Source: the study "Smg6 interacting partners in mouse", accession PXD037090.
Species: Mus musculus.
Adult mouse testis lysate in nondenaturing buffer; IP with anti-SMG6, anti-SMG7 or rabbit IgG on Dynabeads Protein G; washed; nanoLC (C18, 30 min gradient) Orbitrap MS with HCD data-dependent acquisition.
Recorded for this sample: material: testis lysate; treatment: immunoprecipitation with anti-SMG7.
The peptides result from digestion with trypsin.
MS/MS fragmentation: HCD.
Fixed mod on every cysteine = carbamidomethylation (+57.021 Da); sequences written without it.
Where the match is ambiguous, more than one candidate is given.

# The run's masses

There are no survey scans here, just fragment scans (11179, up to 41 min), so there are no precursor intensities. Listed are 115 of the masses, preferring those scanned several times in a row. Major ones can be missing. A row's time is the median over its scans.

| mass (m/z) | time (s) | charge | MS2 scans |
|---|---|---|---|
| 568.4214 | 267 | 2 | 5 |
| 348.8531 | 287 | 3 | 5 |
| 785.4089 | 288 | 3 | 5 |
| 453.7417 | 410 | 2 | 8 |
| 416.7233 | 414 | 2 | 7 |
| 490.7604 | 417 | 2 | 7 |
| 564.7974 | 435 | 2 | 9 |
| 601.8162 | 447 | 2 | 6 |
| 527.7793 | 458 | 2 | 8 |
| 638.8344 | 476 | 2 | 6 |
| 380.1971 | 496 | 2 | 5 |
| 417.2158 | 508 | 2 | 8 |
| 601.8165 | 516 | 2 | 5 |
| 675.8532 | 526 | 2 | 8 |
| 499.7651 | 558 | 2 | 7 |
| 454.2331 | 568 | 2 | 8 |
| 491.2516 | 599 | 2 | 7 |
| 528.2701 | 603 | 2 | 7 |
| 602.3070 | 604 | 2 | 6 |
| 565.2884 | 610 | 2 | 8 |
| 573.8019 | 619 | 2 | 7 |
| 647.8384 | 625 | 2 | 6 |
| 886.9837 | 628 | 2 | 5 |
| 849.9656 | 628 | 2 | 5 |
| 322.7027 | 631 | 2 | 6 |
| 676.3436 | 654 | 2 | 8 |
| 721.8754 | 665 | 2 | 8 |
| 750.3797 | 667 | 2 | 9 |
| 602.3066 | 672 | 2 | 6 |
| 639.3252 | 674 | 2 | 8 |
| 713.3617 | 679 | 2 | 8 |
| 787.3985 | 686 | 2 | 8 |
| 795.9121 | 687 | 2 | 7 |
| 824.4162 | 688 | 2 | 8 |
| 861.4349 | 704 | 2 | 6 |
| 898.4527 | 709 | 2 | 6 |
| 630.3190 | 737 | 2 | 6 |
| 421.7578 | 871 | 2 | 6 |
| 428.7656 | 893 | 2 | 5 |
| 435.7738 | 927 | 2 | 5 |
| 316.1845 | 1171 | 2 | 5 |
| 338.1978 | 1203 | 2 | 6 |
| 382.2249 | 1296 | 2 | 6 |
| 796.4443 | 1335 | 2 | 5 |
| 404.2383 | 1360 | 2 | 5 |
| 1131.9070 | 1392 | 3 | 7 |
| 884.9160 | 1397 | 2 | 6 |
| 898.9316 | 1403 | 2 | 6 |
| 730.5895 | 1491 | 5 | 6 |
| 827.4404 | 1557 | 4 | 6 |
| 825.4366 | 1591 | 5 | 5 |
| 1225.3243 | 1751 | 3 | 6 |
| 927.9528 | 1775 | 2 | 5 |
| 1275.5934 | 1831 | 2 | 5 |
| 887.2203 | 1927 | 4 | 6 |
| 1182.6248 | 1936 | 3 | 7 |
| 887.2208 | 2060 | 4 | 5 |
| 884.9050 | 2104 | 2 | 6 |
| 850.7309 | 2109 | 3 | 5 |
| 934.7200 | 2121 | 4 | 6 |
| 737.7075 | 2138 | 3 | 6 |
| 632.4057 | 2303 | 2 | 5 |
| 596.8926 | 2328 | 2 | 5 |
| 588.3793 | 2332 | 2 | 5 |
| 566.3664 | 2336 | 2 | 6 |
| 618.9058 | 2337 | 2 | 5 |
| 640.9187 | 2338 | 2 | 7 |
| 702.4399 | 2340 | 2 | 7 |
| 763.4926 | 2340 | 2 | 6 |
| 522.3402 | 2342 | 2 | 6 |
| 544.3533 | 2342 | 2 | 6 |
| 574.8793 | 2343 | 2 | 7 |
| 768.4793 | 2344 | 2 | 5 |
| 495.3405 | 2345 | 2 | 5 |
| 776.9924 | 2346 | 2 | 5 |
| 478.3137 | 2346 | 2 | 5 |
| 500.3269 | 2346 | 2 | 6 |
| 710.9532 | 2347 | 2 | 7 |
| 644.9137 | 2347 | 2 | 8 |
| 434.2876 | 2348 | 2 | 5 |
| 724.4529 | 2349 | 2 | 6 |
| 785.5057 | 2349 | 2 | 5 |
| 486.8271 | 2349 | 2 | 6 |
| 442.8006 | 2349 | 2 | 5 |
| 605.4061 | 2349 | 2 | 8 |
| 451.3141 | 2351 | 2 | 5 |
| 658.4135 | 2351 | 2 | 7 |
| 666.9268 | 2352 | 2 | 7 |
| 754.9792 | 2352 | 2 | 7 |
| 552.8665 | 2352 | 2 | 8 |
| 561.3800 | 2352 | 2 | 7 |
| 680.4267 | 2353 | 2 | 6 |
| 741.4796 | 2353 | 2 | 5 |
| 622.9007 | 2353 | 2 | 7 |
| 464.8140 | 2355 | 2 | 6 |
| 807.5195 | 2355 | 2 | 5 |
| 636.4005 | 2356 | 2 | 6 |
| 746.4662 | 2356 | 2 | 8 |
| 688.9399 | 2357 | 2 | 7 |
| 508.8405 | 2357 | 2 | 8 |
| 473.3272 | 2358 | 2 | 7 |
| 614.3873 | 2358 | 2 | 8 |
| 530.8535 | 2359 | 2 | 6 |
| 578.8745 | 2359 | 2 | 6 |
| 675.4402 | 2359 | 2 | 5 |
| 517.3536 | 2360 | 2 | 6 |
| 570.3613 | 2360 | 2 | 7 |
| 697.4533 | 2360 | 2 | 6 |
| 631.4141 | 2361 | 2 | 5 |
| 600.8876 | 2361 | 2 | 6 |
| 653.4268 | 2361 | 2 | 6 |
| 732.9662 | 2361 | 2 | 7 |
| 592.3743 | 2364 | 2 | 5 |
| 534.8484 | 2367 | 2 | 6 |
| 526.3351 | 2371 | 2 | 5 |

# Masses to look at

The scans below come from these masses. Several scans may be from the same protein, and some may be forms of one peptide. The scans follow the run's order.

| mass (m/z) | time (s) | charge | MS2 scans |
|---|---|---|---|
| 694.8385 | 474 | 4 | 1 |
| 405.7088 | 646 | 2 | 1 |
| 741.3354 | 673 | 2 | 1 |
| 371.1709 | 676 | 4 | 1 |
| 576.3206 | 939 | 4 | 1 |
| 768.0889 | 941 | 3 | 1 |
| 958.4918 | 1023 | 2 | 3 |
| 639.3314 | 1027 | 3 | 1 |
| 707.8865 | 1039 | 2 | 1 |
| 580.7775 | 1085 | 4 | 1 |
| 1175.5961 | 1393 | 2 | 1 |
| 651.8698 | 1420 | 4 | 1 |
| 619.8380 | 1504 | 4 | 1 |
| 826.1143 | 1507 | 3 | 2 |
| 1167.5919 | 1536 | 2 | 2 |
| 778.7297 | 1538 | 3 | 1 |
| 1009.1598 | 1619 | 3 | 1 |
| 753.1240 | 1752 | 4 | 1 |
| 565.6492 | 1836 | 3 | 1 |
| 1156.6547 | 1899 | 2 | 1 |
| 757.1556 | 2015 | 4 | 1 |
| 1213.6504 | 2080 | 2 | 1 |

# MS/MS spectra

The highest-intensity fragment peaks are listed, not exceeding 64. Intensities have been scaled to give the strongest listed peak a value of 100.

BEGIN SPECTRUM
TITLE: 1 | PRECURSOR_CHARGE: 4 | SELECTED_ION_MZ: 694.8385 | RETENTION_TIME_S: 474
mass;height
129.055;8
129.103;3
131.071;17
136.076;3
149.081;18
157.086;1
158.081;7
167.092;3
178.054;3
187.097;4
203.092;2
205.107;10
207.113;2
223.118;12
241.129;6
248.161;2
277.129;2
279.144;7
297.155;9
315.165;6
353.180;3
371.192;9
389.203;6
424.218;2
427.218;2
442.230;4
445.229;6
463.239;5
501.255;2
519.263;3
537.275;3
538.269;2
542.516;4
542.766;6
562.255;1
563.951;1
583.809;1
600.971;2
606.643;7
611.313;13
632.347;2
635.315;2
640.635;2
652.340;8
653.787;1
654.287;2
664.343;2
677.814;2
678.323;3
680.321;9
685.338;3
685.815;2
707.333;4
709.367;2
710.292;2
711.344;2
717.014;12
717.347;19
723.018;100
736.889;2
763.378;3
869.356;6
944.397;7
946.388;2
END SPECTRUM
Fragment ions: none made
Best candidate: not identified

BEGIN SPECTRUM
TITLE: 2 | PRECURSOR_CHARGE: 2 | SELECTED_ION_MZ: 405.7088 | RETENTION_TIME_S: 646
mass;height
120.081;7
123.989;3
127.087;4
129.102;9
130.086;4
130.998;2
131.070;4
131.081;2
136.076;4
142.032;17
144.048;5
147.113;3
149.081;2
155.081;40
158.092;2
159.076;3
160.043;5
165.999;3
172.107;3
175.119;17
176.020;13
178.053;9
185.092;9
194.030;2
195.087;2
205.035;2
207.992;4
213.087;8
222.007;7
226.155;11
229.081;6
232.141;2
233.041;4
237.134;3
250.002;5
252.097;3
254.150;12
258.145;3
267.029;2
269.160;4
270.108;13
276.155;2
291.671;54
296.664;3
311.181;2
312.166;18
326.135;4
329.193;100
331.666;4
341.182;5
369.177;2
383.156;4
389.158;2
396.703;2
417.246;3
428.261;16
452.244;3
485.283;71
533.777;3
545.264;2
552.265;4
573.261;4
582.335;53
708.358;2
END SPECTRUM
Fragment ions: y3 at 329.19, y5 at 485.28, y6 2+ at 291.67, y6 at 582.34, internal PG at 155.08, y3-NH3 at 312.17, y1 at 175.12, y4 at 428.26, internal DPG at 270.11, internal PGV at 254.15, internal DP-CO at 185.09, internal DP at 213.09, b2 at 229.08, b4 at 383.16, b3 at 326.14, internal PG-CO at 127.09, precursor-H2O 2+ at 396.70, internal DPGV at 369.18, y2 at 232.14, y3-H2O at 311.18, y1-NH3 at 158.09
Best candidate: [Acetyl]-ADPGVPGR
Probability correct: 99%
Not ruled out: n/a
Source protein: Uncharacterized protein C1orf50 homolog (Q5EBG8)

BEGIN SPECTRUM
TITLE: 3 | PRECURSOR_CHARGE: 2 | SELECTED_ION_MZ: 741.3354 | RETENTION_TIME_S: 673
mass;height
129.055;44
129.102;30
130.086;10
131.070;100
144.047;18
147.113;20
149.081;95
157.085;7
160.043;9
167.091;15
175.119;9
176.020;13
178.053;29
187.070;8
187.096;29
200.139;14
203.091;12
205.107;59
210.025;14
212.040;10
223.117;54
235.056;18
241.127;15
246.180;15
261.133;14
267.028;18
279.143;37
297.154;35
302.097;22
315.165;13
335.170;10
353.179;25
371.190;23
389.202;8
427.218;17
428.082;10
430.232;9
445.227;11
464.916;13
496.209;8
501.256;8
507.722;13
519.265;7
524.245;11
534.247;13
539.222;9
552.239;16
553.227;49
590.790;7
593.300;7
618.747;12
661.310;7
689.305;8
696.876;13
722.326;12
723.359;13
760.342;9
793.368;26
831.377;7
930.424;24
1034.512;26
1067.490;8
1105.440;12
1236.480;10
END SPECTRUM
Fragment ions: b10 2+ at 553.23, y1-H2O at 129.10, y7 at 793.37, y8 at 930.42, b3 at 302.10, y1 at 147.11, b5 at 552.24, y2 at 246.18, y9 2+ at 534.25, b11 2+ at 618.75, b10 at 1105.44, y6 at 722.33, a5 at 524.25, y1-NH3 at 130.09, b11 at 1236.48, b7 at 760.34, b6 at 689.31, b2 at 187.07, b9 2+ at 496.21, y9 at 1067.49, y10 2+ at 590.79, b8 at 831.38
Best candidate: DADLHHAACNMVK
Probability correct: 99%
Not ruled out: n/a
Source protein: Uncharacterized protein C1orf50 homolog (Q5EBG8)

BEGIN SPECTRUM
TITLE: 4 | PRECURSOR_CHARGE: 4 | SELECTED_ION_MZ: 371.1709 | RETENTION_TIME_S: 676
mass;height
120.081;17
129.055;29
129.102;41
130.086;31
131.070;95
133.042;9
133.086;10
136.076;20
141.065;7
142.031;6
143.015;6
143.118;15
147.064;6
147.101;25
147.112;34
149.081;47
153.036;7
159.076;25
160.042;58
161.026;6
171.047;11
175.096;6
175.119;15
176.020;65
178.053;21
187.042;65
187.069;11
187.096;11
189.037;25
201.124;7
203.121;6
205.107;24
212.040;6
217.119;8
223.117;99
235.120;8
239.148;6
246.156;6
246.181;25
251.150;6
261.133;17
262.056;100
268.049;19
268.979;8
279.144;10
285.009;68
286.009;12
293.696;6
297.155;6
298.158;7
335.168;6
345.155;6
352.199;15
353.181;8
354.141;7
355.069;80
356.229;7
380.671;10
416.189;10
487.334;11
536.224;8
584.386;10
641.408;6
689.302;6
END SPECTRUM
Same neutral mass as scan 3, in a different charge state and at about the same time. Recurring here: that scan's b2, b6, y1 and y2.
Fragment ions: y1-H2O at 129.10, y1 at 147.11, y1-NH3 at 130.09, y2 at 246.18, a2 at 159.08, b2 at 187.07, b8 2+ at 416.19, b7 2+ at 380.67, Imm-C(cam) at 133.04, b6 2+ at 345.16, b6 at 689.30
Best candidate: DADLHHAACNMVK
Probability correct: 90%
Not ruled out: n/a
Source protein: Uncharacterized protein C1orf50 homolog (Q5EBG8)

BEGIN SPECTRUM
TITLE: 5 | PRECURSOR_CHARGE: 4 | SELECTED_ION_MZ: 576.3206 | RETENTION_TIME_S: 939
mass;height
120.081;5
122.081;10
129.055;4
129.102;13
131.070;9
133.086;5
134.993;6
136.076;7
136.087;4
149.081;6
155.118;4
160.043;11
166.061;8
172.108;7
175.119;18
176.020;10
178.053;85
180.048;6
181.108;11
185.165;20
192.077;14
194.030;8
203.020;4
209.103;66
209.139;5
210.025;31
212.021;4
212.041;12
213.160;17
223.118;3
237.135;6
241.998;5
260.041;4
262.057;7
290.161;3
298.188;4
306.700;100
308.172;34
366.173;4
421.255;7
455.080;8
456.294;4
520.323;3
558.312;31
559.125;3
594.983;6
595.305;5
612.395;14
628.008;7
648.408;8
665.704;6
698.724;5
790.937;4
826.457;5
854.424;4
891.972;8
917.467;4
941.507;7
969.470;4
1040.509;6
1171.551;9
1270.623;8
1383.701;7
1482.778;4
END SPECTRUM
Fragment ions: y5 2+ at 306.70, b2 at 209.10, b3 at 308.17, internal VI-CO at 185.17, y1 at 175.12, internal VI at 213.16, y5 at 612.40, a2 at 181.11, y16 2+ at 891.97, y17 3+ at 628.01, b4 at 421.26, y17 2+ at 941.51, internal HV at 237.14, y18 3+ at 665.70, y16 3+ at 594.98, y15 2+ at 826.46, internal HV-CO at 209.14, y19 3+ at 698.72, y5-NH3 2+ at 298.19, y14 2+ at 790.94, b3-H2O at 290.16, b5 at 520.32
Best candidate: AHVIVMAATNRPNSIDPALRR
Probability correct: 90%
Not ruled out: n/a
Source protein: Transitional endoplasmic reticulum ATPase (Vcp, Q01853)

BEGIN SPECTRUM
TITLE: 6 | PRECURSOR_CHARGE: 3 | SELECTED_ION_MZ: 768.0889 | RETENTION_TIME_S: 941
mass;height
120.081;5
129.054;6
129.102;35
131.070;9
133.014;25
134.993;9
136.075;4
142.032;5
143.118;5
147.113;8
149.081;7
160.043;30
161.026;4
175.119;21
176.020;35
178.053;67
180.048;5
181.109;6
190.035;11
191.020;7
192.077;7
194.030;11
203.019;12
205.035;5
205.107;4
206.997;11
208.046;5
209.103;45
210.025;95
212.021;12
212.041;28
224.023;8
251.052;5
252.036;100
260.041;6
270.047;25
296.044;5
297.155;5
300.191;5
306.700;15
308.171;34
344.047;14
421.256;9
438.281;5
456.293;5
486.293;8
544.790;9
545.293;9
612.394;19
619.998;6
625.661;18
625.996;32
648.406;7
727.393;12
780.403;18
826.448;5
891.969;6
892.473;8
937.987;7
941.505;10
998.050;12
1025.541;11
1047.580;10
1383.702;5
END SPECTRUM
The same neutral mass as scan 5, in a different charge state and at about the same time. The peaks in common include that scan's b3, b4, y1, y5, y5 2+, y15 2+, y16 2+ and y17 2+.
Fragment ions: b2 at 209.10, b3 at 308.17, y1 at 175.12, y5 at 612.39, y5 2+ at 306.70, y18 2+ at 998.05, y17 2+ at 941.51, y19 2+ at 1047.58, b4 at 421.26, y16 2+ iso1 at 892.47, y16 2+ at 891.97, a2 at 181.11, y15 2+ at 826.45
Best candidate: AHVIVMAATNRPNSIDPALRR
Probability correct: 90%
Not ruled out: n/a
Source protein: Transitional endoplasmic reticulum ATPase (Vcp, Q01853)

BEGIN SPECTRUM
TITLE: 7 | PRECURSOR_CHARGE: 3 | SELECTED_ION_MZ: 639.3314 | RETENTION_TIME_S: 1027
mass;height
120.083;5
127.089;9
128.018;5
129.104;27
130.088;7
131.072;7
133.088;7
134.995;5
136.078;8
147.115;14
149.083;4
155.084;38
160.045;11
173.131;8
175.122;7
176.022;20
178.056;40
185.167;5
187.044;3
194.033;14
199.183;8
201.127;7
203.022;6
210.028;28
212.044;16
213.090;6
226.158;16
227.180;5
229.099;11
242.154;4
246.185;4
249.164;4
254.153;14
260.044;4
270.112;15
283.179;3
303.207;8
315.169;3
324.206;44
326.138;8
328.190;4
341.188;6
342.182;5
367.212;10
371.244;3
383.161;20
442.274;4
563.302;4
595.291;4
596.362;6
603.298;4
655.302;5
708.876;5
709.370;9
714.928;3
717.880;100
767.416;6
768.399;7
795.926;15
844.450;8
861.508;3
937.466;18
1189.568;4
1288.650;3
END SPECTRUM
Compared with scan 2, the neutral mass is about 1105.57 Da heavier. The peaks in common include scan 2's b3 and b4. Shifted by that mass, divided by the ion's charge: scan 2's y6 2+ to 844.45 (y17 2+ here).
Fragment ions: y14 2+ at 717.88, y1-H2O at 129.10, b4 at 383.16, b9-H2O at 937.47, y16 2+ at 795.93, internal DPG at 270.11, y1 at 147.12, internal PGV at 254.15, y14-NH3 2+ at 709.37, y3 at 303.21, b3 at 326.14, Imm-Y at 136.08, y17 2+ at 844.45, y1-NH3 at 130.09, y15 2+ at 767.42, y14-H2O 2+ at 708.88, internal GNLG at 342.18, y17 3+ at 563.30, y2 at 246.19, internal PGRYE at 603.30
Best candidate: [Acetyl]-ADPGVPGRYESGTGNLGVK
Probability correct: 90%
Not ruled out: n/a
Source protein: Uncharacterized protein C1orf50 homolog (Q5EBG8)

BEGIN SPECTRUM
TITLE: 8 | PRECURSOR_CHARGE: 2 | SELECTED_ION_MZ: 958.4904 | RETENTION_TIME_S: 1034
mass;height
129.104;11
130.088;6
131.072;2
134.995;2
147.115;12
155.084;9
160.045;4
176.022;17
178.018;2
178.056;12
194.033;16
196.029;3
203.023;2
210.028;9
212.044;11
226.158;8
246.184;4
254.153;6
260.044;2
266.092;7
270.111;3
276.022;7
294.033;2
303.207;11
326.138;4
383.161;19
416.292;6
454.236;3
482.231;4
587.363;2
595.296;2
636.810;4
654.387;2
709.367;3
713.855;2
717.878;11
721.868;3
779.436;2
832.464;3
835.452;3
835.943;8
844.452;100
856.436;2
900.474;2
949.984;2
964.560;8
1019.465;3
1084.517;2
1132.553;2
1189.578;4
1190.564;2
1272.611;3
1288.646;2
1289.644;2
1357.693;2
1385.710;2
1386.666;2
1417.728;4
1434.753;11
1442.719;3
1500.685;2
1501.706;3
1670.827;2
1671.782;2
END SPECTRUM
The same neutral mass as scan 7, at another charge and at about the same time. The peaks in common include that scan's b3, b4, y1, y2, y3, y14 2+ and y17 2+.
Fragment ions: y17 2+ at 844.45, b4 at 383.16, y1 at 147.12, y14 2+ at 717.88, y14 at 1434.75, y3 at 303.21, y1-H2O at 129.10, internal PG at 155.08, y17-NH3 2+ at 835.94, y4 at 416.29, y1-NH3 at 130.09, internal PGV at 254.15, b5 at 482.23, b3 at 326.14, y2 at 246.18, y14-NH3 at 1417.73, y17-H2O 2+ at 835.45, y14-NH3 2+ at 709.37, y9 at 832.46, a5 at 454.24, internal DPG at 270.11, b15 at 1500.69, y6 at 587.36, precursor-NH3 2+ at 949.98, b10 at 1084.52
Best candidate: [Acetyl]-ADPGVPGRYESGTGNLGVK
Probability correct: 90%
Not ruled out: n/a
Source protein: Uncharacterized protein C1orf50 homolog (Q5EBG8)

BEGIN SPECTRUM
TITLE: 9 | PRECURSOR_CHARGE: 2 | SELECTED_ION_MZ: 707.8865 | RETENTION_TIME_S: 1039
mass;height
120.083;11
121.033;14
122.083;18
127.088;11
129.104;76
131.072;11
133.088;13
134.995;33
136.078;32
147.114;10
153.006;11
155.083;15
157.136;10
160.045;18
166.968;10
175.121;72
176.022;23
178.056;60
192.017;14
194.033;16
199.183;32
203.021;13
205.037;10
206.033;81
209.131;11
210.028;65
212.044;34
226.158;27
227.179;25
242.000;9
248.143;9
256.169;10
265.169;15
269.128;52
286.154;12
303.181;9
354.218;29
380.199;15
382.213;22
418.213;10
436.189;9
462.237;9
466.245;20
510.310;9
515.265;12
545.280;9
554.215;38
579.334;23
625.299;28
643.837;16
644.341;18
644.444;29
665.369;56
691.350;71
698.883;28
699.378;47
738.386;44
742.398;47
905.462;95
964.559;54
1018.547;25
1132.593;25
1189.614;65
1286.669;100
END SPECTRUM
Fragment ions: y10 at 1286.67, y6 at 905.46, y1 at 175.12, y9 at 1189.61, internal PGN at 269.13, precursor-NH3 2+ at 699.38, y5 at 742.40, Imm-Y at 136.08, precursor-H2O 2+ at 698.88, b2 at 226.16, y8 at 1132.59, y7 at 1018.55, y4 at 579.33, internal PGNI at 382.21, y3 at 466.25, y10 2+ iso1 at 644.34, y10 2+ at 643.84, b4-NH3 at 380.20, b3-H2O at 265.17, y2-NH3 at 286.15, b2-NH3 at 209.13, b5 at 510.31, y2 at 303.18, internal PGNIY at 545.28
Best candidate: KPGNIYYLYQR
Probability correct: 90%
Not ruled out: n/a
Source protein: Uncharacterized protein C1orf50 homolog (Q5EBG8)

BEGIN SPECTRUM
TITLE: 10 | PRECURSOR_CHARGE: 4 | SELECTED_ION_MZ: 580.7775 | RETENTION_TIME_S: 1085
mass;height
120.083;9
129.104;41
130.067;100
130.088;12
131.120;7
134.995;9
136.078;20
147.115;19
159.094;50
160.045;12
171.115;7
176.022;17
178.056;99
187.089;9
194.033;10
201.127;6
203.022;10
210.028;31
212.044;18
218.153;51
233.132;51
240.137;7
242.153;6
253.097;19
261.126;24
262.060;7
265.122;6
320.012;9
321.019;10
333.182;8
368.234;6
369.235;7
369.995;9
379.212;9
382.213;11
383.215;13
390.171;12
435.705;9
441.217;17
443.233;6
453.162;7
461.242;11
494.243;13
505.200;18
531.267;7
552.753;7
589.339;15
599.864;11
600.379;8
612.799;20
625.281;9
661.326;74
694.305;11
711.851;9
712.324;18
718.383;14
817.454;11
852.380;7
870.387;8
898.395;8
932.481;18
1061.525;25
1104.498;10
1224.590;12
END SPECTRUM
Fragment ions: y11 2+ at 661.33, internal PY-CO at 233.13, y2 at 218.15, Imm-W at 159.09, y1-H2O at 129.10, y9 at 1061.53, internal PY at 261.13, Imm-Y at 136.08, y10 2+ at 612.80, y1 at 147.12, internal HD at 253.10, b6 at 712.32, y8 at 932.48, internal PYED at 505.20, y11 3+ at 441.22, y5 at 589.34, y6 at 718.38, b4 at 494.24, internal PYE at 390.17, y1-NH3 at 130.09, y10 at 1224.59, y7 at 817.45, b6-H2O at 694.31, y4 at 461.24, y12 2+ at 711.85, b5 at 625.28, b3 at 379.21, b7 at 898.40, y3 at 333.18, y9 2+ at 531.27, b2 at 242.15, y2-NH3 at 201.13, y4-H2O at 443.23
Best candidate: LQHDMSWTPYEDVEKQDAK
Probability correct: 90%
Not ruled out: n/a
Source protein: Uncharacterized protein C1orf50 homolog (Q5EBG8)

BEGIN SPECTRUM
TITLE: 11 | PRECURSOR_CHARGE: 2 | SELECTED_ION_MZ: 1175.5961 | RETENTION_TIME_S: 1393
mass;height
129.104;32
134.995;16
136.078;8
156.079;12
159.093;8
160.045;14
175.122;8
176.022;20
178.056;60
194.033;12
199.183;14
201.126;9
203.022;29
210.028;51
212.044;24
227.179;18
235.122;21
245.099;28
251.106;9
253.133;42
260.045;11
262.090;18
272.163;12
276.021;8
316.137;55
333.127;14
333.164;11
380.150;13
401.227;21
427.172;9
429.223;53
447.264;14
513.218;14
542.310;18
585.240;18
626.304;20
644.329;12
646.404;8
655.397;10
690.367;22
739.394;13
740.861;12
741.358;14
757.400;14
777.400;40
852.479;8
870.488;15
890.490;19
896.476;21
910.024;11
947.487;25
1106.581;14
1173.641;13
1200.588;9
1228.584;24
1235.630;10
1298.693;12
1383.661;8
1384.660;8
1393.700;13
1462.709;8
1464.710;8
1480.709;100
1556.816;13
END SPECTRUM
Fragment ions: y13 at 1480.71, internal PM[Oxidation]A at 316.14, internal PM[Oxidation]AL at 429.22, y2 at 253.13, y2-H2O at 235.12, y8 at 896.48, internal PPCTE at 585.24, b2 at 227.18, b8 at 870.49, a2 at 199.18, b7 at 757.40, y13 2+ iso1 at 741.36, b7-H2O at 739.39, y13 2+ at 740.86, y1 at 156.08, y12 iso1 at 1384.66, b8-H2O at 852.48, y12 at 1383.66, y13-H2O at 1462.71
Best candidate: LLSQPM[Oxidation]ALPPCTEPTFQGLPH
Probability correct: 90%
Not ruled out: n/a
Source protein: Uncharacterized protein C1orf50 homolog (Q5EBG8)

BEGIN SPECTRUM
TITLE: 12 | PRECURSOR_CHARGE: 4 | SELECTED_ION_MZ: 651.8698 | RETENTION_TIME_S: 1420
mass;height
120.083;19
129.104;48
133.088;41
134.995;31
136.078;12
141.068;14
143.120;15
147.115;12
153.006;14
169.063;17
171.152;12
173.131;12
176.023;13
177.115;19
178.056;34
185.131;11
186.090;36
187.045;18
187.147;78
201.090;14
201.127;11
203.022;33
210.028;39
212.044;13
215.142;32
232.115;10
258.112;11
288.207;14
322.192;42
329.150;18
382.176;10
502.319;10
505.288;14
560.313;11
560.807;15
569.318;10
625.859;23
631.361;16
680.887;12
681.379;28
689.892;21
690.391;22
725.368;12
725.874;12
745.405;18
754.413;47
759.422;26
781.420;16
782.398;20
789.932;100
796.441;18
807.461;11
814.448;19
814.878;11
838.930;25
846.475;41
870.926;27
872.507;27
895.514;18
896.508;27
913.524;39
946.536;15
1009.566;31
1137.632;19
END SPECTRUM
Fragment ions: y13 2+ at 789.93, internal LT-CO at 187.15, y1-H2O at 129.10, y12 2+ at 754.41, y14 2+ at 846.48, b9 at 913.52, b2 at 186.09, internal LT at 215.14, y8 at 1009.57, y11-NH3 2+ at 681.38, y7 at 872.51, y6 at 759.42, y10 2+ at 625.86, y11 2+ iso1 at 690.39, y11 2+ at 689.89, b8 at 814.45, y9 at 1137.63, internal AEQ at 329.15, y12-H2O 2+ at 745.41, b8-H2O at 796.44, b9-H2O at 895.51, b2-NH3 at 169.06, y13-NH3 2+ at 781.42, y5 at 631.36, y16 2+ at 946.54, y9-NH3 2+ at 560.81, internal AE at 201.09, y8 2+ at 505.29, y1 at 147.12, y11-H2O 2+ at 680.89, internal TV-CO at 173.13, internal TV at 201.13, internal EQ at 258.11, internal IA at 185.13, y9-H2O 2+ at 560.31, y4 at 502.32, y9 2+ at 569.32
Best candidate: ANATNKLTVIAEQIQHLQEQARK
Probability correct: 90%
Not ruled out: n/a
Source protein: Uncharacterized protein C1orf50 homolog (Q5EBG8)

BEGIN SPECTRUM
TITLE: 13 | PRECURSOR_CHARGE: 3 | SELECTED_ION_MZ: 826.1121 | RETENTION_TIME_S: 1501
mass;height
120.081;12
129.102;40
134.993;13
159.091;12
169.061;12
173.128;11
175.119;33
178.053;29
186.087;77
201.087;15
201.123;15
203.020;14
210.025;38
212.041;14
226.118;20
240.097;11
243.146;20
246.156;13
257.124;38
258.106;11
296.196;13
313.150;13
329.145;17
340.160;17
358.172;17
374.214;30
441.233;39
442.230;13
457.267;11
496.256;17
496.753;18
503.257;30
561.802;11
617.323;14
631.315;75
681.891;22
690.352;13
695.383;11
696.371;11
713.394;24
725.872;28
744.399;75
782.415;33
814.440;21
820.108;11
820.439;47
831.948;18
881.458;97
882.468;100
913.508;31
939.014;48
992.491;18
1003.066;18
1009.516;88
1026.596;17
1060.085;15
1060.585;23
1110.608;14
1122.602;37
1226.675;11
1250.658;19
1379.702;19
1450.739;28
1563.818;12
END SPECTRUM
Relative to scan 12, this peptide measures about 128.14 Da lighter. Shared peaks include that scan's b2, b8 and b9. Shifted by that mass, divided by the ion's charge: that scan's y9 to 1009.52 (y8 here), y10 2+ to 561.80 (y9 2+ here), y12 2+ to 690.35 (y11 2+ here), y13 2+ to 725.87 (y12 2+ here), y14 2+ to 782.42 (y13 2+ here).
Fragment ions: y15 2+ at 882.47, y7 at 881.46, y8 at 1009.52, b2 at 186.09, y5 at 631.32, y6 at 744.40, y16 2+ at 939.01, precursor-NH3 3+ at 820.44, y7 2+ at 441.23, b3 at 257.12, y9 at 1122.60, y13 2+ at 782.42, y1 at 175.12, b9 at 913.51, y3 at 374.21, y4 at 503.26, y12 2+ at 725.87, y12 at 1450.74, b7 at 713.39, y18 2+ iso1 at 1060.59, b8 at 814.44, internal NK at 243.15, y10 at 1250.66, y11 at 1379.70, y17 2+ at 1003.07, y14 2+ at 831.95, y8-NH3 at 992.49, y8-NH3 2+ at 496.75, b10 at 1026.60, internal AEQ at 329.15, b4 at 358.17, b4-H2O at 340.16, y8-H2O 2+ at 496.26, internal TV at 201.12, y18 2+ at 1060.09, internal AE at 201.09, y10-NH3 2+ at 617.32, y19 2+ at 1110.61, y11 2+ at 690.35, y2 at 246.16, internal IAEQ at 442.23, b2-NH3 at 169.06, y13 at 1563.82, y9 2+ at 561.80, b7-H2O at 695.38, internal TV-CO at 173.13, b7-NH3 at 696.37, b3-NH3 at 240.10, precursor-H2O 3+ at 820.11, internal EQ at 258.11, b12 at 1226.68
Best candidate: ANATNKLTVIAEQIQHLQEQAR
Probability correct: 99%
Not ruled out: n/a
Source protein: Uncharacterized protein C1orf50 homolog (Q5EBG8)

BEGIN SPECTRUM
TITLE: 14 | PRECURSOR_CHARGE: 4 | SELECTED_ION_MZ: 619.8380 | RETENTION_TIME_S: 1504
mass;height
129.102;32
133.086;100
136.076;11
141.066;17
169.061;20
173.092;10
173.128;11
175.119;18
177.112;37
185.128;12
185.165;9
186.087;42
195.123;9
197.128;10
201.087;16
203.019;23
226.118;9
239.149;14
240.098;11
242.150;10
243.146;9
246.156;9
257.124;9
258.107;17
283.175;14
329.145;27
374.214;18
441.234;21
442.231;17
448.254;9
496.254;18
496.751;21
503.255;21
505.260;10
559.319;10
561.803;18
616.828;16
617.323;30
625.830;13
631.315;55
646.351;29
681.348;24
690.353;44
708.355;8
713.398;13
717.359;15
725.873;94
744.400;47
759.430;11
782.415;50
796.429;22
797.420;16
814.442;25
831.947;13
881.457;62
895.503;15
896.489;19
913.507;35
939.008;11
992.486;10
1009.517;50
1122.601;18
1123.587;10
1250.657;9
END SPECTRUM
The same neutral mass as scan 13, at another charge and at about the same time. Shared peaks include that scan's y9, y9 2+, y10, y11 2+, y12 2+, y13 2+, y14 2+ and y16 2+.
Fragment ions: y12 2+ at 725.87, y7 at 881.46, y5 at 631.32, y8 at 1009.52, y13 2+ at 782.42, y6 at 744.40, y11 2+ at 690.35, b2 at 186.09, b9 at 913.51, y10-NH3 2+ at 617.32, internal AEQ at 329.15, b8 at 814.44, y11-H2O 2+ at 681.35, b8-H2O at 796.43, y4 at 503.26, y7 2+ at 441.23, y8-NH3 2+ at 496.75, b2-NH3 at 169.06, b9-NH3 at 896.49, y8-H2O 2+ at 496.25, y3 at 374.21, y9 2+ at 561.80, y9 at 1122.60, y1 at 175.12, internal EQ at 258.11, internal IAEQ at 442.23, b8-NH3 at 797.42, internal AE at 201.09, y10-H2O 2+ at 616.83, b9-H2O at 895.50, y12-NH3 2+ at 717.36, y14 2+ at 831.95, b7 at 713.40, y10 2+ at 625.83, internal IA at 185.13, y16 2+ at 939.01, b3-NH3 at 240.10, y8 2+ at 505.26, internal AT at 173.09, y8-NH3 at 992.49, internal QI at 242.15, b9-H2O 2+ at 448.25, b3 at 257.12, y2 at 246.16, internal NK at 243.15, y10 at 1250.66
Best candidate: ANATNKLTVIAEQIQHLQEQAR
Probability correct: 99%
Not ruled out: n/a
Source protein: Uncharacterized protein C1orf50 homolog (Q5EBG8)

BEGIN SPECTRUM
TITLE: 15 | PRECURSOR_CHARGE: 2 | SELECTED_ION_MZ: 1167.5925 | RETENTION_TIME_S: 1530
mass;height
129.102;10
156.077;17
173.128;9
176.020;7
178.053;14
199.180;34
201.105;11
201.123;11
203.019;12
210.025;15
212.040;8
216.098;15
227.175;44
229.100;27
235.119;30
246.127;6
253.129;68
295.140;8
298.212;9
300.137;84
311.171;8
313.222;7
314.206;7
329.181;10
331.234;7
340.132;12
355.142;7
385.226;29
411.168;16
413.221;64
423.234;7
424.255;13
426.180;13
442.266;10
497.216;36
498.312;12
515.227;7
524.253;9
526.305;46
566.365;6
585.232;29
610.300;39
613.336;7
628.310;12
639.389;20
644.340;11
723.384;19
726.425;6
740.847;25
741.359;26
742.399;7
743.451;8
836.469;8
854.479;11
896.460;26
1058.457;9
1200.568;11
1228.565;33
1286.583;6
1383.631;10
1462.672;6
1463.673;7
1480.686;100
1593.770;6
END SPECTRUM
Relative to scan 11, this peptide measures about 16.01 Da lighter. Recurring here: scan 11's b2, y1, y2, y8, y12, y13 and y13 2+. Shifted by that mass: that scan's b8 to 854.48.
Fragment ions: y13 at 1480.69, internal PMA at 300.14, y2 at 253.13, internal PMAL at 413.22, b2 at 227.18, a2 at 199.18, y2-H2O at 235.12, internal PPCTE at 585.23, y8 at 896.46, y13 2+ at 740.85, b7-H2O at 723.38, y1 at 156.08, b4-H2O at 424.26, b8 at 854.48, internal PTFQGL at 644.34, b4 at 442.27, internal LSQ at 329.18, y12 at 1383.63, b8-H2O at 836.47, internal LSQ-H2O at 311.17, b3 at 314.21, internal PPC at 355.14, y13-H2O iso1 at 1463.67, y4 at 423.23, y11 at 1286.58, y14 at 1593.77, y13-H2O at 1462.67
Best candidate: LLSQPMALPPCTEPTFQGLPH
Probability correct: 99%
Not ruled out: n/a
Source protein: Uncharacterized protein C1orf50 homolog (Q5EBG8)

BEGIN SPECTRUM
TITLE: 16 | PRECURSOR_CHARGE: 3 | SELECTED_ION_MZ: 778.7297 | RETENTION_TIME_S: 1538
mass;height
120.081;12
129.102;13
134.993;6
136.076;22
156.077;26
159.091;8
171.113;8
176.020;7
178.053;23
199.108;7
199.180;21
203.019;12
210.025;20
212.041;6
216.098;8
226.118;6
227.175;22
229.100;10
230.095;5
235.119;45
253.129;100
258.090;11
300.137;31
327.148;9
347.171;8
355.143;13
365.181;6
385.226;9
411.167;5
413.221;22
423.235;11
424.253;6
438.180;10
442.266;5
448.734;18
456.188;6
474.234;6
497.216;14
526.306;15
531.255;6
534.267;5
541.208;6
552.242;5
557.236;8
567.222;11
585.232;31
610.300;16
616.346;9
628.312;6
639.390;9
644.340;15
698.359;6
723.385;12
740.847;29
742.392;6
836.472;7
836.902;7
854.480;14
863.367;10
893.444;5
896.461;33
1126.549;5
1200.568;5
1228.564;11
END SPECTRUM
The same neutral mass as scan 15, at another charge and at about the same time. Shared peaks include scan 15's b2, b4, b8, y1, y2, y4, y8 and y13 2+.
Fragment ions: y2 at 253.13, y2-H2O at 235.12, y8 at 896.46, internal PMA at 300.14, internal PPCTE at 585.23, y13 2+ at 740.85, y1 at 156.08, b2 at 227.18, internal PMAL at 413.22, a2 at 199.18, y8 2+ at 448.73, internal PTFQGL at 644.34, b8 at 854.48, internal PPC at 355.14, Imm-F at 120.08, b7-H2O at 723.39, y4 at 423.24, b8-H2O at 836.47, internal PPCT at 456.19, b4-H2O at 424.25, y6 at 698.36, internal PTFQ at 474.23, internal PTFQG at 531.26, y5-NH3 at 534.27, y10 at 1126.55, b4 at 442.27
Best candidate: LLSQPMALPPCTEPTFQGLPH
Probability correct: 90%
Not ruled out: n/a
Source protein: Uncharacterized protein C1orf50 homolog (Q5EBG8)

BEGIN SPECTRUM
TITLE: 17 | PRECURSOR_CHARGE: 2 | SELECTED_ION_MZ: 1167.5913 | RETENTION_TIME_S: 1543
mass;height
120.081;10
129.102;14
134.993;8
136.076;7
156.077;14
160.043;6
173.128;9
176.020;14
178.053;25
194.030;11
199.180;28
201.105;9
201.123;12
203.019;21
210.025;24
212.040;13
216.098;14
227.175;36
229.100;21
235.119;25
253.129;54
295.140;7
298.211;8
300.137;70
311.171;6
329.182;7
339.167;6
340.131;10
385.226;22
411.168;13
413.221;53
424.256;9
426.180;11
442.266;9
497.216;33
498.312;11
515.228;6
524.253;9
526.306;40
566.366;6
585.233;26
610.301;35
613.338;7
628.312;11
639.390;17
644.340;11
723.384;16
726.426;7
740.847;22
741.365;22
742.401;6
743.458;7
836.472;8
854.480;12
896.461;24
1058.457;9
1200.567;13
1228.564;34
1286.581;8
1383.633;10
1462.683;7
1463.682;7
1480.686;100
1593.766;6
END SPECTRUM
Same neutral mass as scan 16, in a different charge state and at about the same time. Recurring here: that scan's b2, b4, b8, y1, y2, y8 and y13 2+.
Fragment ions: y13 at 1480.69, internal PMA at 300.14, y2 at 253.13, internal PMAL at 413.22, b2 at 227.18, a2 at 199.18, internal PPCTE at 585.23, y2-H2O at 235.12, y8 at 896.46, y13 2+ at 740.85, b7-H2O at 723.38, y1 at 156.08, b8 at 854.48, internal PTFQGL at 644.34, y12 at 1383.63, Imm-F at 120.08, b4-H2O at 424.26, b4 at 442.27, y11 at 1286.58, b8-H2O at 836.47, internal LSQ at 329.18, y13-H2O iso1 at 1463.68, y13-H2O at 1462.68, internal LSQ-H2O at 311.17, y14 at 1593.77
Best candidate: LLSQPMALPPCTEPTFQGLPH
Probability correct: 90%
Not ruled out: n/a
Source protein: Uncharacterized protein C1orf50 homolog (Q5EBG8)

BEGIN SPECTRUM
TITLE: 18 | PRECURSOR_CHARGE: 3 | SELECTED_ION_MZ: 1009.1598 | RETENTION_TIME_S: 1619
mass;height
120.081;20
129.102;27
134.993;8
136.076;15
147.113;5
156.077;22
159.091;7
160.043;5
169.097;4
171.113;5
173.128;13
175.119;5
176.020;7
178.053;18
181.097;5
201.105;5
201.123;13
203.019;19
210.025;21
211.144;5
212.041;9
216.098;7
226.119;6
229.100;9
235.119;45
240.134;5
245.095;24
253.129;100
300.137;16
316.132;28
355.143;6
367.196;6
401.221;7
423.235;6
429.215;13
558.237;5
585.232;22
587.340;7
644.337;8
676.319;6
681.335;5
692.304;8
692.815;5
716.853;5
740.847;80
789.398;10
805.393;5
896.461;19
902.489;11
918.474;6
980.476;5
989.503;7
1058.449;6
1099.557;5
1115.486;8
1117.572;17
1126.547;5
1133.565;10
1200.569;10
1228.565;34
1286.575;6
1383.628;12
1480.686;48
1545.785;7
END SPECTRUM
Compared with scan 11, this peptide measures about 675.28 Da heavier. The peaks in common include that scan's y1, y2, y8, y13 and y13 2+. Shifted by that mass: that scan's b8 to 1545.79 (b14 here).
Fragment ions: y2 at 253.13, y13 2+ at 740.85, y13 at 1480.69, y2-H2O at 235.12, internal PM[Oxidation]A at 316.13, internal PM[Oxidation] at 245.10, y1 at 156.08, internal PPCTE at 585.23, Imm-F at 120.08, y8 at 896.46, b10 at 1117.57, internal LS-CO at 173.13, internal LS at 201.12, internal PM[Oxidation]AL at 429.22, y12 at 1383.63, b8 at 902.49, b7 at 789.40, internal PTFQGL at 644.34, b14 at 1545.79, internal SQ at 216.10, internal PPC at 355.14, b6 at 676.32, y4 at 423.24, internal QP at 226.12, y11 at 1286.58, b2 at 171.11, y10 at 1126.55, b13 2+ at 716.85, b12 2+ at 681.34, b10-H2O at 1099.56, internal LP at 211.14
Best candidate: IGMMDKLLSQPM[Oxidation]ALPPCTEPTFQGLPH
Probability correct: 95%
Not ruled out: n/a
Source protein: Uncharacterized protein C1orf50 homolog (Q5EBG8)

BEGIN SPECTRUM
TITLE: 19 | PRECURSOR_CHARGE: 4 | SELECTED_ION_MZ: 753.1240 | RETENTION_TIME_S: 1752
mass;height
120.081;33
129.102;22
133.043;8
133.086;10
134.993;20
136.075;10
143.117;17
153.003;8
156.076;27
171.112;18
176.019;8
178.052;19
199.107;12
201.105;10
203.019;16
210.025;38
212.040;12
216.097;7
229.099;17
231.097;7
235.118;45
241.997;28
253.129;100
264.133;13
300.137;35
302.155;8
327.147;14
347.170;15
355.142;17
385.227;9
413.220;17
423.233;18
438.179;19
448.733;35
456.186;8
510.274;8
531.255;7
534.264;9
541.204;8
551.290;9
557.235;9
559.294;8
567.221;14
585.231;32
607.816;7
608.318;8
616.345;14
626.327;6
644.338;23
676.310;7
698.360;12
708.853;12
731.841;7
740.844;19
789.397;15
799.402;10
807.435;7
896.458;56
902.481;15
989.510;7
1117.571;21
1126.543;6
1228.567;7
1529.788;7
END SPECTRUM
Against scan 18, the neutral mass is about 15.99 Da lighter. Recurring here: that scan's b8, b10, y1, y2, y4, y8, y10 and y13 2+. Moved by the same mass, divided by the ion's charge: scan 18's b13 2+ to 708.85, b14 to 1529.79.
Fragment ions: y2 at 253.13, y8 at 896.46, y2-H2O at 235.12, internal PMA at 300.14, y8 2+ at 448.73, Imm-F at 120.08, internal PPCTE at 585.23, y1 at 156.08, internal PTFQGL at 644.34, b10 at 1117.57, y13 2+ at 740.84, b2 at 171.11, y4 at 423.23, internal PMAL at 413.22, internal PPC at 355.14, internal PM at 229.10, a2 at 143.12, b8 at 902.48, b7 at 789.40, b13 2+ at 708.85, internal PT at 199.11, y6 at 698.36, y7 at 799.40, internal PM-CO at 201.11, y5 at 551.29, y5-NH3 at 534.26, Imm-C(cam) at 133.04, internal PPCT at 456.19, internal PMALP at 510.27, b3 at 302.16, b10 2+ at 559.29, b11 2+ iso1 at 608.32, b9 at 989.51, y13-H2O 2+ at 731.84, internal PTFQG at 531.26, internal SQ at 216.10, internal TE at 231.10, b11 2+ at 607.82, b6 at 676.31, b14 at 1529.79, y10 at 1126.54
Best candidate: IGMMDKLLSQPMALPPCTEPTFQGLPH
Probability correct: 99%
Not ruled out: n/a
Source protein: Uncharacterized protein C1orf50 homolog (Q5EBG8)

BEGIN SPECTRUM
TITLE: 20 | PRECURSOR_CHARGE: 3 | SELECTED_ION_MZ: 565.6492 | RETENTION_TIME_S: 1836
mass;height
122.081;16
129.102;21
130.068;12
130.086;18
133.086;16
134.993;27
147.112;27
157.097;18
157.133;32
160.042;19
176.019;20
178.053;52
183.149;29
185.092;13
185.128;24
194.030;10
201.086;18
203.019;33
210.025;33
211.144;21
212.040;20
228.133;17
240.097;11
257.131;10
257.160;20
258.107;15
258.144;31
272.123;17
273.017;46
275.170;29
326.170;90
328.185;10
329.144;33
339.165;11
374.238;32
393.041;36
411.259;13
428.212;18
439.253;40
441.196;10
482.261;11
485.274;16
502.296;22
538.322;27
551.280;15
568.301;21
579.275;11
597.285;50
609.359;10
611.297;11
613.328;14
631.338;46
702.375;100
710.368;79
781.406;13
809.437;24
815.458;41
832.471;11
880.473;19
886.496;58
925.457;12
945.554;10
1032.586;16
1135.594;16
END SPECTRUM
Fragment ions: y6 at 702.38, internal DPL at 326.17, b7 at 710.37, y8 at 886.50, b6 at 597.29, y5 at 631.34, y7 at 815.46, internal PLDL at 439.25, internal AEQ at 329.14, internal AL-CO at 157.13, y3 at 374.24, y2-NH3 at 258.14, internal PL-CO at 183.15, y2 at 275.17, internal PLDLV at 538.32, y1 at 147.11, b8 at 809.44, internal AL at 185.13, y4 at 502.30, a2 at 129.10, internal PL at 211.14, y2-H2O at 257.16, b9 at 880.47, b2 at 157.10, internal AEQV at 428.21, internal AE at 201.09, y1-NH3 at 130.09, internal QV at 228.13, b3 at 272.12, y4-NH3 at 485.27, internal EQ at 258.11, y5-H2O at 613.33, b6-H2O at 579.28, b5 at 482.26, internal EQ-H2O at 240.10, internal PLDLVA at 609.36, internal DPLD at 441.20, internal DLV at 328.19
Best candidate: VGDPLDLVALAEQVQK
Probability correct: 99%
Not ruled out: n/a
Source protein: Uncharacterized protein C1orf50 homolog (Q5EBG8)

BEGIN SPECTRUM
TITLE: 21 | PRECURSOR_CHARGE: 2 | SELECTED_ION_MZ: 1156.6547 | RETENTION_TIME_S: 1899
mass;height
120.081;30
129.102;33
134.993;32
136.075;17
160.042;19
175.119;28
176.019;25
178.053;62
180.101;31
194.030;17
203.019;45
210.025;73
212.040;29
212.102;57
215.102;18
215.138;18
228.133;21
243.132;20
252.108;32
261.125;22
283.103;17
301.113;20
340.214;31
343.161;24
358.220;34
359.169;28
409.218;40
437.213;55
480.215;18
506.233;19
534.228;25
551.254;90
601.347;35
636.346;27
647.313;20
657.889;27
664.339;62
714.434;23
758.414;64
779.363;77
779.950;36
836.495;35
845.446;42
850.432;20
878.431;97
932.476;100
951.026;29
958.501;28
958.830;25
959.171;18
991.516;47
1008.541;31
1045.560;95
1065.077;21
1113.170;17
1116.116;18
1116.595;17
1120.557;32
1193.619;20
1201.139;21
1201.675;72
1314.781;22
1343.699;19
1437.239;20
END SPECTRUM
Fragment ions: none made
Best candidate: no peptide assigned

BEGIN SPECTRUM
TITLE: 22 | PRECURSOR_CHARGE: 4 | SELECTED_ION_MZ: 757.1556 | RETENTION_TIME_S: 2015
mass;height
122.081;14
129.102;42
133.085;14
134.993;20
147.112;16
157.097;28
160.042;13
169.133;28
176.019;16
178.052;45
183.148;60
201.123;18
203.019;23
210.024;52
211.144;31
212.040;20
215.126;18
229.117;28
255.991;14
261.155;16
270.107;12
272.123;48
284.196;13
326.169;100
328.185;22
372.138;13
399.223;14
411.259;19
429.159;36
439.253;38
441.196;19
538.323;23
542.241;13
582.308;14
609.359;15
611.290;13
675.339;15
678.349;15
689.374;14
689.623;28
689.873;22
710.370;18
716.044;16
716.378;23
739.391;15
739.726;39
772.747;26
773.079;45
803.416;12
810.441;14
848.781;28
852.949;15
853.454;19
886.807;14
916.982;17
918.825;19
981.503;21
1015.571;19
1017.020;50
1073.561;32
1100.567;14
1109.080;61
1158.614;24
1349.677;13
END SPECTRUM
Against scan 20, the neutral mass is about 1330.67 Da heavier. The peaks in common include that scan's b2, b3, b7 and y1.
Fragment ions: internal DPL at 326.17, y20 2+ at 1109.08, y18 2+ at 1017.02, b3 at 272.12, y21 3+ iso1 at 773.08, a2 at 129.10, y20 3+ at 739.73, internal PLDL at 439.25, y19 2+ at 1073.56, b2 at 157.10, y25 4+ iso1 at 689.62, y23 3+ at 848.78, y21 3+ at 772.75, y21 2+ at 1158.61, y19 3+ iso1 at 716.38, internal PLDLV at 538.32, internal DLV at 328.19, y25 4+ iso2 at 689.87, y17 2+ at 981.50, y25 3+ at 918.83, internal DPLD at 441.20, y15 2+ iso1 at 853.45, b7 at 710.37, y16 2+ at 916.98, y1 at 147.11, y2 at 261.16, y19 3+ at 716.04, y15 2+ at 852.95, internal PLDLVA at 609.36, y12 2+ at 675.34, y18 3+ at 678.35, y13 2+ at 739.39, y25 4+ at 689.37, y10 2+ at 582.31, y22 3+ at 810.44, y20-NH3 2+ at 1100.57, internal DLVA at 399.22, internal LVA at 284.20, y12 at 1349.68, internal GDP at 270.11, y14 2+ at 803.42
Best candidate: VGDPLDLVALAEQVQKADEFIRANATNK
Probability correct: 99%
Not ruled out: n/a
Source protein: Uncharacterized protein C1orf50 homolog (Q5EBG8)

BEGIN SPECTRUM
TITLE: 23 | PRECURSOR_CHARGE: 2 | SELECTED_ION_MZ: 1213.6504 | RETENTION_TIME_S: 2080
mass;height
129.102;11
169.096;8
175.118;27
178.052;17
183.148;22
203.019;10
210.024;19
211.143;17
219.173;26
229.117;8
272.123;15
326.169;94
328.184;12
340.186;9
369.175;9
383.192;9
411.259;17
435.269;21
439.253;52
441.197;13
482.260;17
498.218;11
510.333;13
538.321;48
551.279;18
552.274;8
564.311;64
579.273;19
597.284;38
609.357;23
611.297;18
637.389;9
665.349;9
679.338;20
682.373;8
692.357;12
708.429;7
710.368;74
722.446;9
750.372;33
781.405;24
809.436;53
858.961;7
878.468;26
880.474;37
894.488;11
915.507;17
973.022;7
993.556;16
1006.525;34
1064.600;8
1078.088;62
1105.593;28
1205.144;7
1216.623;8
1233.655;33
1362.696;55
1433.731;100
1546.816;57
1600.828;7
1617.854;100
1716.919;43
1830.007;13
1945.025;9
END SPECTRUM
Relative to scan 22, the neutral mass is about 599.31 Da lighter. Recurring here: scan 22's b3 and b7. Shifted by that mass, divided by the ion's charge: that scan's y12 to 750.37 (y6 here), y21 2+ to 858.96 (y15 2+ here).
Fragment ions: y14 at 1617.85, y12 at 1433.73, internal DPL at 326.17, b7 at 710.37, y4 at 564.31, y19 2+ at 1078.09, y13 at 1546.82, y11 at 1362.70, b8 at 809.44, internal PLDL at 439.25, internal PLDLV at 538.32, y15 at 1716.92, b6 at 597.28, b9 at 880.47, y8 at 1006.53, y6 at 750.37, y10 at 1233.66, y9 at 1105.59, y1 at 175.12, y7 at 878.47, internal PLDLVA at 609.36, internal PL-CO at 183.15, y3 at 435.27, y5 at 679.34, b6-H2O at 579.27, internal PL at 211.14, y16 2+ at 915.51, b5 at 482.26, b10 at 993.56, b3 at 272.12, internal DPLD at 441.20, y16 at 1830.01, b7-H2O at 692.36, internal DLV at 328.18, a2 at 129.10, b4 at 369.18, internal GDPL at 383.19, y17 at 1945.03, internal LD at 229.12, y10-NH3 at 1216.62, a7 at 682.37, b11 at 1064.60, y15 2+ at 858.96, y17 2+ at 973.02, y14-NH3 at 1600.83
Best candidate: VGDPLDLVALAEQVQKADEFIR
Probability correct: 99%
Not ruled out: n/a
Source protein: Uncharacterized protein C1orf50 homolog (Q5EBG8)

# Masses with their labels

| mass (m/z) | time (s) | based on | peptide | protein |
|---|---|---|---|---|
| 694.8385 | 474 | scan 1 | unlabelled | - |
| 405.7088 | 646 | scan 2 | [Acetyl]-ADPGVPGR | Uncharacterized protein C1orf50 homolog (Q5EBG8) |
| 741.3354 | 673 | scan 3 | DADLHHAACNMVK | Uncharacterized protein C1orf50 homolog (Q5EBG8) |
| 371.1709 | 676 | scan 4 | DADLHHAACNMVK | Uncharacterized protein C1orf50 homolog (Q5EBG8) |
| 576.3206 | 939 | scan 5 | AHVIVMAATNRPNSIDPALRR | Vcp |
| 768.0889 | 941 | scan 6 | AHVIVMAATNRPNSIDPALRR | Vcp |
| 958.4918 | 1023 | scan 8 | [Acetyl]-ADPGVPGRYESGTGNLGVK | Uncharacterized protein C1orf50 homolog (Q5EBG8) |
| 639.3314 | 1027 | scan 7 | [Acetyl]-ADPGVPGRYESGTGNLGVK | Uncharacterized protein C1orf50 homolog (Q5EBG8) |
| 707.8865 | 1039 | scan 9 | KPGNIYYLYQR | Uncharacterized protein C1orf50 homolog (Q5EBG8) |
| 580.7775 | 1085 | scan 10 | LQHDMSWTPYEDVEKQDAK | Uncharacterized protein C1orf50 homolog (Q5EBG8) |
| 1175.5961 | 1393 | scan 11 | LLSQPM[Oxidation]ALPPCTEPTFQGLPH | Uncharacterized protein C1orf50 homolog (Q5EBG8) |
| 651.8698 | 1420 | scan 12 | ANATNKLTVIAEQIQHLQEQARK | Uncharacterized protein C1orf50 homolog (Q5EBG8) |
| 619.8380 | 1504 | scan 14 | ANATNKLTVIAEQIQHLQEQAR | Uncharacterized protein C1orf50 homolog (Q5EBG8) |
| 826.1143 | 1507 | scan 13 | ANATNKLTVIAEQIQHLQEQAR | Uncharacterized protein C1orf50 homolog (Q5EBG8) |
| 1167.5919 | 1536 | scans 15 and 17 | LLSQPMALPPCTEPTFQGLPH | Uncharacterized protein C1orf50 homolog (Q5EBG8) |
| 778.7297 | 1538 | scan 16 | LLSQPMALPPCTEPTFQGLPH | Uncharacterized protein C1orf50 homolog (Q5EBG8) |
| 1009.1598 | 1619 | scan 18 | IGMMDKLLSQPM[Oxidation]ALPPCTEPTFQGLPH | Uncharacterized protein C1orf50 homolog (Q5EBG8) |
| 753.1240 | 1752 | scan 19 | IGMMDKLLSQPMALPPCTEPTFQGLPH | Uncharacterized protein C1orf50 homolog (Q5EBG8) |
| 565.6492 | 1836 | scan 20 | VGDPLDLVALAEQVQK | Uncharacterized protein C1orf50 homolog (Q5EBG8) |
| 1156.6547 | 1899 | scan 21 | unlabelled | - |
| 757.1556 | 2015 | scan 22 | VGDPLDLVALAEQVQKADEFIRANATNK | Uncharacterized protein C1orf50 homolog (Q5EBG8) |
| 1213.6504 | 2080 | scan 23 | VGDPLDLVALAEQVQKADEFIR | Uncharacterized protein C1orf50 homolog (Q5EBG8) |

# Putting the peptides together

- Scans 2, 3, 4, 7, 8, 9, 10, 11, 12, 13, 14, 15, 16, 17, 18, 19, 20, 22 and 23: 12 peptides of Uncharacterized protein C1orf50 homolog (Q5EBG8). These scans cover residues 2-20, 50-94, 102-125 and 154-199 of its 199 residues.